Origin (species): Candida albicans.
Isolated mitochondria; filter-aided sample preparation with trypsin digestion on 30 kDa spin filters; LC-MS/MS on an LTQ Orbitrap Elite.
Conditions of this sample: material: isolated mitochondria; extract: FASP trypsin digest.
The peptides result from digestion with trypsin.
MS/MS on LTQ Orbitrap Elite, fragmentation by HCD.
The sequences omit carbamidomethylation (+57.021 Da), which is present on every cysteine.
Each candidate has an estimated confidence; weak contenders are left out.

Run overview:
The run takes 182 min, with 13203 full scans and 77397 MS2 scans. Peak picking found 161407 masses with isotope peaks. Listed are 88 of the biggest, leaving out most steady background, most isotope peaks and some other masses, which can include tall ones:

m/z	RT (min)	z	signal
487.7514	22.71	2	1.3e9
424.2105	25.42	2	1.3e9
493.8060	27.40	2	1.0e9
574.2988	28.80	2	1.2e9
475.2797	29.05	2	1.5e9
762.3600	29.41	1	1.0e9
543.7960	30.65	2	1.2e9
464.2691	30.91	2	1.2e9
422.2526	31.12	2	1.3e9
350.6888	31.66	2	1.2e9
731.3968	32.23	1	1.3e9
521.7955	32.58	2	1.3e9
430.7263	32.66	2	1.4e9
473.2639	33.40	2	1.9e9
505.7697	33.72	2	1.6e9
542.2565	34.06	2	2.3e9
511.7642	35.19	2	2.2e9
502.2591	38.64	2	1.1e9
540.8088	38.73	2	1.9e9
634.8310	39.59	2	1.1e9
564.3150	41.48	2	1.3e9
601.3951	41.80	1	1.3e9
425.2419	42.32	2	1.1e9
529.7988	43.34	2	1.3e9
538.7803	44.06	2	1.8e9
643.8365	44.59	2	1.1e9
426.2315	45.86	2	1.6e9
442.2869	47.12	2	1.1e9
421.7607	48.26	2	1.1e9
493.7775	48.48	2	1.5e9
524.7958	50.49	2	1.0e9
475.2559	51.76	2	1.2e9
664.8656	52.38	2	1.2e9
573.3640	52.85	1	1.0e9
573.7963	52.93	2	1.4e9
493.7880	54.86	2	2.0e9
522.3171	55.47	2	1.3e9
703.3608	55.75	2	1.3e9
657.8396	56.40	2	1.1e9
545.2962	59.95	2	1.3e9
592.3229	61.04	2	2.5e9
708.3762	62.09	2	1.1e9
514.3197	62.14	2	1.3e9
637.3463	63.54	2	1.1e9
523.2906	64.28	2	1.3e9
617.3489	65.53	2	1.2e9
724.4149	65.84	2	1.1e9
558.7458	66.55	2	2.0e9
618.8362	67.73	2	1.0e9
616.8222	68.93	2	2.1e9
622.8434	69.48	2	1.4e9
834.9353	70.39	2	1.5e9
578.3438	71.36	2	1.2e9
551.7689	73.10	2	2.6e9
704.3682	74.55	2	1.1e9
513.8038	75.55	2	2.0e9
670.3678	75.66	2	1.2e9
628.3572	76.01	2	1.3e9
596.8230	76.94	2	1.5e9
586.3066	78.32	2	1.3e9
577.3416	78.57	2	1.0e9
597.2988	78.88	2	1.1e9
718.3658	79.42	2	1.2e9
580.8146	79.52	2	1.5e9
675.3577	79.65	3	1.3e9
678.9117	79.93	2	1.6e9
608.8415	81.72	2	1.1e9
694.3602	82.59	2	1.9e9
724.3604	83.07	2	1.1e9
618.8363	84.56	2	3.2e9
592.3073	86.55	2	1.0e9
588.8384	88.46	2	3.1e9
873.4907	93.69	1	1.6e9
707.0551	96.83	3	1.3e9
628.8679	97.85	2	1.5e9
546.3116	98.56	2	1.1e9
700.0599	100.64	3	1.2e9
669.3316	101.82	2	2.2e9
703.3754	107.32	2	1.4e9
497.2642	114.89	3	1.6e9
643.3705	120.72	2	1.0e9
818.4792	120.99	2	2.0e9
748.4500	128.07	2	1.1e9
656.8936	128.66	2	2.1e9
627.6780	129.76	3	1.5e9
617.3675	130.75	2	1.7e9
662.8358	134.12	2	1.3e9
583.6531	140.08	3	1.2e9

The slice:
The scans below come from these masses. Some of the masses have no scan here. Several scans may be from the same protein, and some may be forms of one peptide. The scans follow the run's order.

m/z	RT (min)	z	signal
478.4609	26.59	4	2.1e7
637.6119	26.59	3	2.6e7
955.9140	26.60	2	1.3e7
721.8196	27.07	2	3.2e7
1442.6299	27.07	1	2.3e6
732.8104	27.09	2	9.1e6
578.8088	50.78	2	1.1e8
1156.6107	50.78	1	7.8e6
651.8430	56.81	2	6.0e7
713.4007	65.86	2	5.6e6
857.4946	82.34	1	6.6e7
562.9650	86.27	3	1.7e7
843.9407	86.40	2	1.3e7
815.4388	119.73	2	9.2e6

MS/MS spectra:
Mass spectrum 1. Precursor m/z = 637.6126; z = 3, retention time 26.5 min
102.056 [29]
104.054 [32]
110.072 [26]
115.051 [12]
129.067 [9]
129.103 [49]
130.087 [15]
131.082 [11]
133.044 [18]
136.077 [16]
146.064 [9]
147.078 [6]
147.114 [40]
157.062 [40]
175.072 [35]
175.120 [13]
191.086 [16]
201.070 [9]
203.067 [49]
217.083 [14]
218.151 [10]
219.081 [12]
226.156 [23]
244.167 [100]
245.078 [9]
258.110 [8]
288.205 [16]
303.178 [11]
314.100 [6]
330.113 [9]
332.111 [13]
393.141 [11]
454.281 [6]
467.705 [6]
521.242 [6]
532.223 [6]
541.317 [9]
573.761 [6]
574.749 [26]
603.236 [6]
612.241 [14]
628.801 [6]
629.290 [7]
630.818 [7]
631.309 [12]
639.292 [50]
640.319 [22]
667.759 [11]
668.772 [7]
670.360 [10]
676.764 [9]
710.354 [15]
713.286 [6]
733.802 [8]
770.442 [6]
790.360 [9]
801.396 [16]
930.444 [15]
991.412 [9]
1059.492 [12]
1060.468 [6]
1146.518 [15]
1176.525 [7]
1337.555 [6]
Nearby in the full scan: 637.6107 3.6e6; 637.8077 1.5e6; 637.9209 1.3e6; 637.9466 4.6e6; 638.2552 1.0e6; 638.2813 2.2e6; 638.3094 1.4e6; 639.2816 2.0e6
Candidate: SDECGTCHGHGVQEIPK
Probability correct: 0.90
Protein: DnaJ homolog 1, mitochondrial (MDJ1, A0A1D8PNQ8)
Labelled peaks: 147.114 (y(1) +K); 244.167 (y(2) +P); 770.442 (y(7)); 631.309 (y(11)^2+); 710.354 (y(13)^2+ +GT); 790.360 (y(14)^2+ +C); 203.067 (b(2) +SD); 332.111 (b(3) +E); 129.103 (y(1)-18); 130.087 (y(1)-17); 226.156 (y(2)-18); 314.100 (b(3)-18); 175.072 (a(2)); 102.056 (imm(E)); 110.072 (imm(H)); 133.044 (imm(C(cam)))

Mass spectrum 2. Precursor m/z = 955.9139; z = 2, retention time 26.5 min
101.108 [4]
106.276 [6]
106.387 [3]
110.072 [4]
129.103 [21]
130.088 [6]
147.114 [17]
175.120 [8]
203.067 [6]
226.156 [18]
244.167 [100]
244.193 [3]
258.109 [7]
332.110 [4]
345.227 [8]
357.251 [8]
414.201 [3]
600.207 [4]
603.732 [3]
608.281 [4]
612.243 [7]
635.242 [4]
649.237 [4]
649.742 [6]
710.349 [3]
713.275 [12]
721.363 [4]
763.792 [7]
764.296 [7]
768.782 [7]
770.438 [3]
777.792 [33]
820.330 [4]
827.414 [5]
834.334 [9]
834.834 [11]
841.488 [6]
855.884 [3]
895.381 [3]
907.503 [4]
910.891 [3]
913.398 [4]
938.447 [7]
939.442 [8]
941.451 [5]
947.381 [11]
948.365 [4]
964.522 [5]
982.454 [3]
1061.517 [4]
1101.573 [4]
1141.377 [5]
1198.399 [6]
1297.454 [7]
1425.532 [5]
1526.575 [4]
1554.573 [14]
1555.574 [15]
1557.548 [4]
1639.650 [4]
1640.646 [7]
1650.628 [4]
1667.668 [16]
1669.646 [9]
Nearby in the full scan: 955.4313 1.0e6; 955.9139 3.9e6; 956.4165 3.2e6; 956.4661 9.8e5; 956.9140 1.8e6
The same neutral mass as scan 1, in a different charge state and at about the same time. The peaks in common include scan 1's b(2), b(3), y(1), y(2), y(7) and y(13)^2+.
Candidate: SDECGTCHGHGVQEIPK
Probability correct: 0.99
Protein: DnaJ homolog 1, mitochondrial (MDJ1, A0A1D8PNQ8)
Labelled peaks: 147.114 (y(1) +K); 244.167 (y(2) +P); 357.251 (y(3) +I); 770.438 (y(7)); 907.503 (y(8) +H); 964.522 (y(9) +G); 1101.573 (y(10) +H); 710.349 (y(13)^2+ +GTC); 203.067 (b(2) +SD); 332.110 (b(3) +E); 1141.377 (b(10)); 1198.399 (b(11) +G); 1297.454 (b(12) +V); 649.237 (b(12)^2+); 1425.532 (b(13) +Q); 713.275 (b(13)^2+); 1554.573 (b(14) +E); 777.792 (b(14)^2+); 1667.668 (b(15) +I); 834.334 (b(15)^2+); 129.103 (y(1)-18); 130.088 (y(1)-17); 226.156 (y(2)-18); 768.782 (b(14)-18^2+); 1650.628 (b(15)-17); 1526.575 (a(14)); 258.109 (QE internal); 414.201 (GVQE internal); 101.108 (imm(K)); 110.072 (imm(H)); 649.742 (b(12)^2+ M+1); 834.834 (b(15)^2+ M+1); 1555.574 (b(14) M+1)

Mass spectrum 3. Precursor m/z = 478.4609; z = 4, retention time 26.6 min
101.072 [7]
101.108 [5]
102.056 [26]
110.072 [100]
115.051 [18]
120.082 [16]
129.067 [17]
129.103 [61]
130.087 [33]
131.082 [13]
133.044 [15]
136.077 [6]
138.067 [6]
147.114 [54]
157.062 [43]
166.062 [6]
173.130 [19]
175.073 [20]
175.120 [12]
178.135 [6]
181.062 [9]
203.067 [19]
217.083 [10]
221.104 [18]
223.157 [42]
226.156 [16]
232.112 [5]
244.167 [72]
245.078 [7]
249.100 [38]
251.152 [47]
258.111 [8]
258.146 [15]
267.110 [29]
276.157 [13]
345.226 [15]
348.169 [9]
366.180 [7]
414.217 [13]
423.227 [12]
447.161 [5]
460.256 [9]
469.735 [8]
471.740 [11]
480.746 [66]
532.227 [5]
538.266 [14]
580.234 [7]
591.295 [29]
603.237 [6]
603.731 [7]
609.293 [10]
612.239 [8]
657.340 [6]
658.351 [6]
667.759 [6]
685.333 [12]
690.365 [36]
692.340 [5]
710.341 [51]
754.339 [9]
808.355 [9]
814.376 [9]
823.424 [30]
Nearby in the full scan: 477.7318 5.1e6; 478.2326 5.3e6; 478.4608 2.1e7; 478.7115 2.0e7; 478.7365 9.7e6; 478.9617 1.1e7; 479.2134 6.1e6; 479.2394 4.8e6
The same neutral mass as scan 2, at another charge and at about the same time. Recurring here: that scan's b(2), y(1), y(2) and y(13)^2+.
Candidate: SDECGTCHGHGVQEIPK
Probability correct: 0.90
Protein: DnaJ homolog 1, mitochondrial (MDJ1, A0A1D8PNQ8)
Labelled peaks: 147.114 (y(1) +K); 244.167 (y(2) +P); 710.341 (y(13)^2+); 203.067 (b(2) +SD); 129.103 (y(1)-18); 130.087 (y(1)-17); 226.156 (y(2)-18); 175.073 (a(2)); 101.072 (imm(Q)); 101.108 (imm(K)); 102.056 (imm(E)); 110.072 (imm(H)); 133.044 (imm(C(cam)))

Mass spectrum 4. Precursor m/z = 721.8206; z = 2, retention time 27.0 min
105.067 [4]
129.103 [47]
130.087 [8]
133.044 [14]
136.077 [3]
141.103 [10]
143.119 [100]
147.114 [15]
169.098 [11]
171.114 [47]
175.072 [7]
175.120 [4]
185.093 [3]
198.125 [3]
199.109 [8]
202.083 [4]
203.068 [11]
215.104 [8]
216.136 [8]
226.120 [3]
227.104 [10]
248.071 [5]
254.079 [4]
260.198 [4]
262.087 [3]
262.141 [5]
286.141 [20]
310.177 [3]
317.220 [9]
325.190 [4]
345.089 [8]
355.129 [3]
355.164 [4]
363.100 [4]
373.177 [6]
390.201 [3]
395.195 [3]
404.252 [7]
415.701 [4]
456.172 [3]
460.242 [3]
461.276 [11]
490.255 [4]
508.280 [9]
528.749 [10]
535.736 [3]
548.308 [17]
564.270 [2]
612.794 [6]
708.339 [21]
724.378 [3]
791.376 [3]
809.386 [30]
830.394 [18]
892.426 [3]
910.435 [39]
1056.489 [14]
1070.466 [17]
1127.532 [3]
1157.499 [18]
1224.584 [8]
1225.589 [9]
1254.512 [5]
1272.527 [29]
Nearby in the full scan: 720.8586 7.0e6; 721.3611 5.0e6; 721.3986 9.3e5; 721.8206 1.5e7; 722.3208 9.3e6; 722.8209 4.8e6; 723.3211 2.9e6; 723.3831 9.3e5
Candidate: AVDSCTTCSGSGLK
Probability correct: 0.99
Protein: DnaJ homolog 1, mitochondrial (MDJ1, A0A1D8PNQ8)
Labelled peaks: 147.114 (y(1) +K); 260.198 (y(2) +L); 317.220 (y(3) +G); 404.252 (y(4) +S); 461.276 (y(5) +G); 548.308 (y(6) +S); 708.339 (y(7) +C); 809.386 (y(8) +T); 910.435 (y(9) +T); 1070.466 (y(10) +C); 535.736 (y(10)^2+); 1157.499 (y(11) +S); 1272.527 (y(12) +D); 171.114 (b(2) +AV); 286.141 (b(3) +D); 373.177 (b(4) +S); 129.103 (y(1)-18); 130.087 (y(1)-17); 791.376 (y(8)-18); 892.426 (y(9)-18); 1254.512 (y(12)-18); 355.164 (b(4)-18); 143.119 (a(2)); 175.072 (DS-28 internal); 202.083 (GSG internal); 203.068 (DS internal); 215.104 (VD internal); 248.071 (SC internal); 262.087 (CT internal); 345.089 (DSC-18 internal); 363.100 (DSC internal); 133.044 (imm(C(cam)))
Probably co-isolated: SKPAPEPQDDIDK [z=2] - 216.136 (b(2)); 262.141 (y(2)); 490.255 (y(4)); 830.394 (y(7)); 1056.489 (y(9)); 1127.532 (y(10)); 1224.584 (y(11))

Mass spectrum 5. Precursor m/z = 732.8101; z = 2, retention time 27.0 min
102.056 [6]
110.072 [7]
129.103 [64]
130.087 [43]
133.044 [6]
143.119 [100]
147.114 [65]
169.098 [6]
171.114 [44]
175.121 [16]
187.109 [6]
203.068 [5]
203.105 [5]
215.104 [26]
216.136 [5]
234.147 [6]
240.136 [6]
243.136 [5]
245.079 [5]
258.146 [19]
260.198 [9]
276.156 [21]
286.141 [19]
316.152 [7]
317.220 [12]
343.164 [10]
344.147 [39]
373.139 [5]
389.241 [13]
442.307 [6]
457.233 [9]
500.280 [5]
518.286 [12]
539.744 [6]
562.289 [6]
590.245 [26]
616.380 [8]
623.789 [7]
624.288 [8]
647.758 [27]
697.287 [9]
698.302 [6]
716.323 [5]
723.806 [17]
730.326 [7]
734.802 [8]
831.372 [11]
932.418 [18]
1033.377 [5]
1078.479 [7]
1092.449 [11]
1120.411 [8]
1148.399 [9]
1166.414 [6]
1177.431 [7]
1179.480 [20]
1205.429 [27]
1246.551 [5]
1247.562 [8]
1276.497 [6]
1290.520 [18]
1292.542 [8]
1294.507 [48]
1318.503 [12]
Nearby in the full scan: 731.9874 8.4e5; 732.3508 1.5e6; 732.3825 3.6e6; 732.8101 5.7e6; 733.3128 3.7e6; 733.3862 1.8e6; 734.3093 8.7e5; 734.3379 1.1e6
Candidate: no peptide assigned

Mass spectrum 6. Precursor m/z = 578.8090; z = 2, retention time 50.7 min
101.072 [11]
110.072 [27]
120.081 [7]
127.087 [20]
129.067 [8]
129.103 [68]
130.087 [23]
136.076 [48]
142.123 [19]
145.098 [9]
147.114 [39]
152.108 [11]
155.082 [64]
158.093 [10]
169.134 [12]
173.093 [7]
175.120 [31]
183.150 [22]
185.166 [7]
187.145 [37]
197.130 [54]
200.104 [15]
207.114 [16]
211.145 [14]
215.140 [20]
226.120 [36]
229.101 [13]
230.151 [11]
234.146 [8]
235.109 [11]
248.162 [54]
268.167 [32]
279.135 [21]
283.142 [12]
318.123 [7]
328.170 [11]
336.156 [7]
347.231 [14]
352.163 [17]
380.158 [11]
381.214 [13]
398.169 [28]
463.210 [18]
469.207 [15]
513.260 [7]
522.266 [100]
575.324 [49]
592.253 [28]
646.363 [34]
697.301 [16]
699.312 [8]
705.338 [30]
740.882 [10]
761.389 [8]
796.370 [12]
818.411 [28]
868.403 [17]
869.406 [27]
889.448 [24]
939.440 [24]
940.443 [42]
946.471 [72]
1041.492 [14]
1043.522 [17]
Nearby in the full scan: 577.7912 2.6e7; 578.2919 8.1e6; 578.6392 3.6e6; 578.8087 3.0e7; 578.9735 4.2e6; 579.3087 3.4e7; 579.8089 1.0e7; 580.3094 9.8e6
Candidate: IPGAGDAPMVTK
Probability correct: 0.99
Protein: DnaJ homolog 1, mitochondrial (MDJ1, A0A1D8PNQ8)
Labelled peaks: 147.114 (y(1) +K); 248.162 (y(2) +T); 347.231 (y(3) +V); 575.324 (y(5) +PM); 646.363 (y(6) +A); 761.389 (y(7) +D); 818.411 (y(8) +G); 889.448 (y(9) +A); 946.471 (y(10) +G); 1043.522 (y(11) +P); 522.266 (y(11)^2+); 211.145 (b(2) +IP); 268.167 (b(3) +G); 129.103 (y(1)-18); 130.087 (y(1)-17); 230.151 (y(2)-18); 513.260 (y(11)-18^2+); 183.150 (a(2)); 226.120 (PGA internal); 283.142 (PGAG internal); 328.170 (PMV internal); 398.169 (PGAGD internal); 469.207 (PGAGDA internal)
Probably co-isolated: LTAYLEQCR [z=2] - 175.120 (y(1)); 215.140 (b(2)); 463.210 (y(3)); 592.253 (y(4)); 705.338 (y(5)); 868.403 (y(6)); 939.440 (y(7))

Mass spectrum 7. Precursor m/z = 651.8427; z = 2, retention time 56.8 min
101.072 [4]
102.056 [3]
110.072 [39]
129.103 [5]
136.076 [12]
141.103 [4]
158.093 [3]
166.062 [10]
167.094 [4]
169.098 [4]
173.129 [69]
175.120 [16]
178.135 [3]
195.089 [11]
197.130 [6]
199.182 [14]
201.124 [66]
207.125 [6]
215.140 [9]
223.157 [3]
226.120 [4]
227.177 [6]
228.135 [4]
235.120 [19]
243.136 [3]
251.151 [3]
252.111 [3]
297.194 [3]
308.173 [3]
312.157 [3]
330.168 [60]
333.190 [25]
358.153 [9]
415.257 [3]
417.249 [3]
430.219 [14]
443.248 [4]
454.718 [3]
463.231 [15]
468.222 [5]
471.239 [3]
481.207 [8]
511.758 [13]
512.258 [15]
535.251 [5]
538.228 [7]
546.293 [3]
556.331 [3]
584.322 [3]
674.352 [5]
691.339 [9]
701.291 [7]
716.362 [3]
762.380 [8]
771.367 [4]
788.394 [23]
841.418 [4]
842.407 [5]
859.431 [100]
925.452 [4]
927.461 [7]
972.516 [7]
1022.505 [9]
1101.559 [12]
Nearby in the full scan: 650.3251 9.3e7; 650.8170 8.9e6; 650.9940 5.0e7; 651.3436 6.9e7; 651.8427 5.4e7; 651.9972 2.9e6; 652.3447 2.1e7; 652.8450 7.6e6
Candidate: TVEIPAGVSDGTR selected as M+1
Probability correct: 0.99
Protein: DnaJ homolog 1, mitochondrial (MDJ1, A0A1D8PNQ8)
Labelled peaks: 175.120 (y(1) +R); 333.190 (y(3) +GT); 535.251 (y(5) +SD); 691.339 (y(7) +GV); 762.380 (y(8) +A); 859.431 (y(9) +P); 430.219 (y(9)^2+); 972.516 (y(10) +I); 1101.559 (y(11) +E); 201.124 (b(2) +TV); 330.168 (b(3) +E); 443.248 (b(4) +I); 158.093 (y(1)-17); 841.418 (y(9)-18); 842.407 (y(9)-17); 312.157 (b(3)-18); 173.129 (a(2)); 415.257 (a(4)); 141.103 (PA-28 internal); 169.098 (PA internal); 215.140 (EI-28 internal); 226.120 (PAG internal); 228.135 (AGV internal); 243.136 (EI internal); 102.056 (imm(E))

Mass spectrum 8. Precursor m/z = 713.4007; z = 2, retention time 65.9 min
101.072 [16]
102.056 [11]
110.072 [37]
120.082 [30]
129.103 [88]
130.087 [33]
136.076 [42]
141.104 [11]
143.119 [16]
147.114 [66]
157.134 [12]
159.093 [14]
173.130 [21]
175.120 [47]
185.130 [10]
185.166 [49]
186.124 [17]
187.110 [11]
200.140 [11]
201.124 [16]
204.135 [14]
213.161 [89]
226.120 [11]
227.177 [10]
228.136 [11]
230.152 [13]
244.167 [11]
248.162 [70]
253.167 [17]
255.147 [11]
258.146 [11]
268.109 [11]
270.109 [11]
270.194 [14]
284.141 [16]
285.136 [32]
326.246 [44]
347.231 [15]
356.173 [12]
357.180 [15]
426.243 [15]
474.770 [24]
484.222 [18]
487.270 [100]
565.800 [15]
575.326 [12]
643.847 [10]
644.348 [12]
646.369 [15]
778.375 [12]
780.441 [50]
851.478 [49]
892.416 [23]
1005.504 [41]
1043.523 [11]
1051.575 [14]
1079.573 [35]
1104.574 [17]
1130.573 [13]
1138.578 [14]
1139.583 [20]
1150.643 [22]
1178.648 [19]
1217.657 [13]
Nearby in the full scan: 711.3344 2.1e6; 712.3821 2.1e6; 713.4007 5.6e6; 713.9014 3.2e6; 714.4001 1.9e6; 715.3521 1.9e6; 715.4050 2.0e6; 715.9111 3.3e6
Against scan 6, the neutral mass is about 269.18 Da heavier. The peaks in common include scan 6's y(1), y(2), y(3), y(5), y(6) and y(11).
Candidate: IRIPGAGDAPMVTK
Probability correct: 0.99
Protein: DnaJ homolog 1, mitochondrial (MDJ1, A0A1D8PNQ8)
Labelled peaks: 147.114 (y(1) +K); 248.162 (y(2) +T); 347.231 (y(3) +V); 575.326 (y(5) +PM); 646.369 (y(6) +A); 1043.523 (y(11)); 270.194 (b(2) +IR); 780.441 (b(8)); 851.478 (b(9) +A); 426.243 (b(9)^2+); 474.770 (b(10)^2+ +P); 1079.573 (b(11) +M); 1178.648 (b(12) +V); 129.103 (y(1)-18); 130.087 (y(1)-17); 230.152 (y(2)-18); 1139.583 (y(12)-17); 253.167 (b(2)-17); 1051.575 (a(11)); 1150.643 (a(12)); 226.120 (PGA internal)

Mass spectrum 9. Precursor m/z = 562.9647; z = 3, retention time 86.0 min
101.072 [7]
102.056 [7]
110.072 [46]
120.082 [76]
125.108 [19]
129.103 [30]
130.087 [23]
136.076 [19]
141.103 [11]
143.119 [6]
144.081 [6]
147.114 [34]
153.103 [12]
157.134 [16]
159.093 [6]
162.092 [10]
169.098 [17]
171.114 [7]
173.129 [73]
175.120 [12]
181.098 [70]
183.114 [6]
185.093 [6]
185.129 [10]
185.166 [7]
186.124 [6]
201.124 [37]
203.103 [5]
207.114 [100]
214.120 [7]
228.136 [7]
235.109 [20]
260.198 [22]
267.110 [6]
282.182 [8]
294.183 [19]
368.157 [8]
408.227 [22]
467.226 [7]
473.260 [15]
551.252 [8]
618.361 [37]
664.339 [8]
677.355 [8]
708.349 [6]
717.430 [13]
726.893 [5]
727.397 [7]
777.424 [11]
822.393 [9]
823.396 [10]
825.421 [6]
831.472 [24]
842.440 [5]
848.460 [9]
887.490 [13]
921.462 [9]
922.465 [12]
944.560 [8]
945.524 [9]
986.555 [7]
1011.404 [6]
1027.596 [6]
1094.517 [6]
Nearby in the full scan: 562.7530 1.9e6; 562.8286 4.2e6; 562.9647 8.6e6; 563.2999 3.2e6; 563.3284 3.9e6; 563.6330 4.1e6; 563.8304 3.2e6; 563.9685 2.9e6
Candidate: SFVTEHVGDNIEVLK
Probability correct: 0.90
Protein: DnaJ homolog 1, mitochondrial (MDJ1, A0A1D8PNQ8)
Labelled peaks: 147.114 (y(1) +K); 260.198 (y(2) +L); 887.490 (y(8)); 986.555 (y(9) +V); 677.355 (y(12)^2+ +TEH); 726.893 (y(13)^2+ +V); 235.109 (b(2) +SF); 129.103 (y(1)-18); 130.087 (y(1)-17); 207.114 (a(2)); 368.157 (TEH internal); 467.226 (VTEH internal); 102.056 (imm(E)); 110.072 (imm(H)); 120.082 (imm(F)); 727.397 (y(13)^2+ M+1)

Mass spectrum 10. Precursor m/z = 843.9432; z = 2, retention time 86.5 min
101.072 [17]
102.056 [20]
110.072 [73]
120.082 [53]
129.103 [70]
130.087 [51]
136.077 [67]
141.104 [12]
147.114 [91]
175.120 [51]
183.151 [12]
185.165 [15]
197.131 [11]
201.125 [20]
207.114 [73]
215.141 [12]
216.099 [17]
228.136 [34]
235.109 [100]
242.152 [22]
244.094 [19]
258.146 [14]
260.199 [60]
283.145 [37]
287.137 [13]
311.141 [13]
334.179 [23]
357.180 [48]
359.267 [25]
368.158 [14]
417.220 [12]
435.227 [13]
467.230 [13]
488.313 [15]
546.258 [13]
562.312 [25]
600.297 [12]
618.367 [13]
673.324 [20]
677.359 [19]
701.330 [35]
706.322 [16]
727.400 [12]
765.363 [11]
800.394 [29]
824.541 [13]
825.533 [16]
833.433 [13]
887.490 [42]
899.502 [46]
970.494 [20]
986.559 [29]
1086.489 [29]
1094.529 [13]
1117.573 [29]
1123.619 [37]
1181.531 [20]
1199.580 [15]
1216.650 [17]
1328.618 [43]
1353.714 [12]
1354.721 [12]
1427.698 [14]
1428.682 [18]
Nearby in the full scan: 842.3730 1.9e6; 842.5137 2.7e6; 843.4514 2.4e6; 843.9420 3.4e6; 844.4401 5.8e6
Same neutral mass as scan 9, at another charge and at about the same time. Recurring here: scan 9's b(2), y(1), y(2), y(8), y(9) and y(12)^2+.
Candidate: SFVTEHVGDNIEVLK
Probability correct: 0.99
Protein: DnaJ homolog 1, mitochondrial (MDJ1, A0A1D8PNQ8)
Labelled peaks: 147.114 (y(1) +K); 260.199 (y(2) +L); 359.267 (y(3) +V); 488.313 (y(4) +E); 887.490 (y(8)); 986.559 (y(9) +V); 1123.619 (y(10) +H); 562.312 (y(10)^2+); 1353.714 (y(12) +TE); 677.359 (y(12)^2+); 235.109 (b(2) +SF); 334.179 (b(3) +V); 435.227 (b(4) +T); 701.330 (b(6) +EH); 800.394 (b(7) +V); 1086.489 (b(10) +GDN); 1199.580 (b(11) +I); 600.297 (b(11)^2+); 1328.618 (b(12) +E); 1427.698 (b(13) +V); 129.103 (y(1)-18); 130.087 (y(1)-17); 417.220 (b(4)-18); 546.258 (b(5)-18); 207.114 (a(2)); 201.125 (VT internal); 228.136 (NI internal); 357.180 (NIE internal); 368.158 (TEH internal); 467.230 (VTEH internal); 102.056 (imm(E)); 110.072 (imm(H)); 120.082 (imm(F)); 1354.721 (y(12) M+1)

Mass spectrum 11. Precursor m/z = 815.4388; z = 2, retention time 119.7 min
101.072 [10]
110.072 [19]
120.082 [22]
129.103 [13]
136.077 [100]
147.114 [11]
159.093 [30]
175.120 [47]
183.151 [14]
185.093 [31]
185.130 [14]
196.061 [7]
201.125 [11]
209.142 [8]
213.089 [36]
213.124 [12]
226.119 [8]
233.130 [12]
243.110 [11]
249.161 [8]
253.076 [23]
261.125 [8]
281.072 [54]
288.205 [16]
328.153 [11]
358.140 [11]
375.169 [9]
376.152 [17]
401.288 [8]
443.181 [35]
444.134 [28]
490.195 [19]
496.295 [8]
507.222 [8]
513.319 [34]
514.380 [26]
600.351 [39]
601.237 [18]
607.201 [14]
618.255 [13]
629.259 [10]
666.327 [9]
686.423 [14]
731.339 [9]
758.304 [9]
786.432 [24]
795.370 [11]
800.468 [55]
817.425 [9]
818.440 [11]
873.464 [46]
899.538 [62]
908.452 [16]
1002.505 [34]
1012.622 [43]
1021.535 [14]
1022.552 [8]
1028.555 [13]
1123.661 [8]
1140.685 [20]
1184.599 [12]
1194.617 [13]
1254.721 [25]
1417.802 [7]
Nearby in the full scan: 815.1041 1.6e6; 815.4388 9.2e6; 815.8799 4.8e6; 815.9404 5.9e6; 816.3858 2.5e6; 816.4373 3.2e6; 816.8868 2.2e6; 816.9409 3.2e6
Candidate: DPYNQLVNGDLIIR
Probability correct: 0.99
Protein: DnaJ homolog 1, mitochondrial (MDJ1, A0A1D8PNQ8)
Labelled peaks: 175.120 (y(1) +R); 288.205 (y(2) +I); 401.288 (y(3) +I); 514.380 (y(4) +L); 686.423 (y(6) +GD); 800.468 (y(7) +N); 899.538 (y(8) +V); 1012.622 (y(9) +L); 1140.685 (y(10) +Q); 1254.721 (y(11) +N); 1417.802 (y(12) +Y); 213.089 (b(2) +DP); 376.152 (b(3) +Y); 490.195 (b(4) +N); 618.255 (b(5) +Q); 731.339 (b(6) +L); 1123.661 (y(10)-17); 358.140 (b(3)-18); 185.093 (a(2)); 233.130 (PY-28 internal); 243.110 (NQ internal); 261.125 (PY internal); 375.169 (PYN internal); 101.072 (imm(Q)); 136.077 (imm(Y))

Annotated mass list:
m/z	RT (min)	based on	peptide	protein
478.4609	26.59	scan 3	SDECGTCHGHGVQEIPK	MDJ1
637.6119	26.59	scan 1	SDECGTCHGHGVQEIPK	MDJ1
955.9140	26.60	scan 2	SDECGTCHGHGVQEIPK	MDJ1
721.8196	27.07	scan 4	AVDSCTTCSGSGLK	MDJ1
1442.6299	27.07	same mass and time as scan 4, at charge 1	AVDSCTTCSGSGLK	MDJ1
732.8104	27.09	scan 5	not assigned	-
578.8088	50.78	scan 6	IPGAGDAPMVTK	MDJ1
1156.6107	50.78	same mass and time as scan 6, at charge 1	IPGAGDAPMVTK	MDJ1
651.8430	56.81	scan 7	TVEIPAGVSDGTR selected as M+1	MDJ1
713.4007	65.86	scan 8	IRIPGAGDAPMVTK	MDJ1
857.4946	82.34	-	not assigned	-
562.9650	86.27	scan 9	SFVTEHVGDNIEVLK	MDJ1
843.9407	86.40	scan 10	SFVTEHVGDNIEVLK	MDJ1
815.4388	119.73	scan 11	DPYNQLVNGDLIIR	MDJ1

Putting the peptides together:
- Scans 1, 2, 3, 4, 6, 7, 8, 9, 10 and 11: 7 peptides of DnaJ homolog 1, mitochondrial (MDJ1, A0A1D8PNQ8). These scans cover residues 175-189, 208-221, 264-280 and 283-323 of its 488 residues.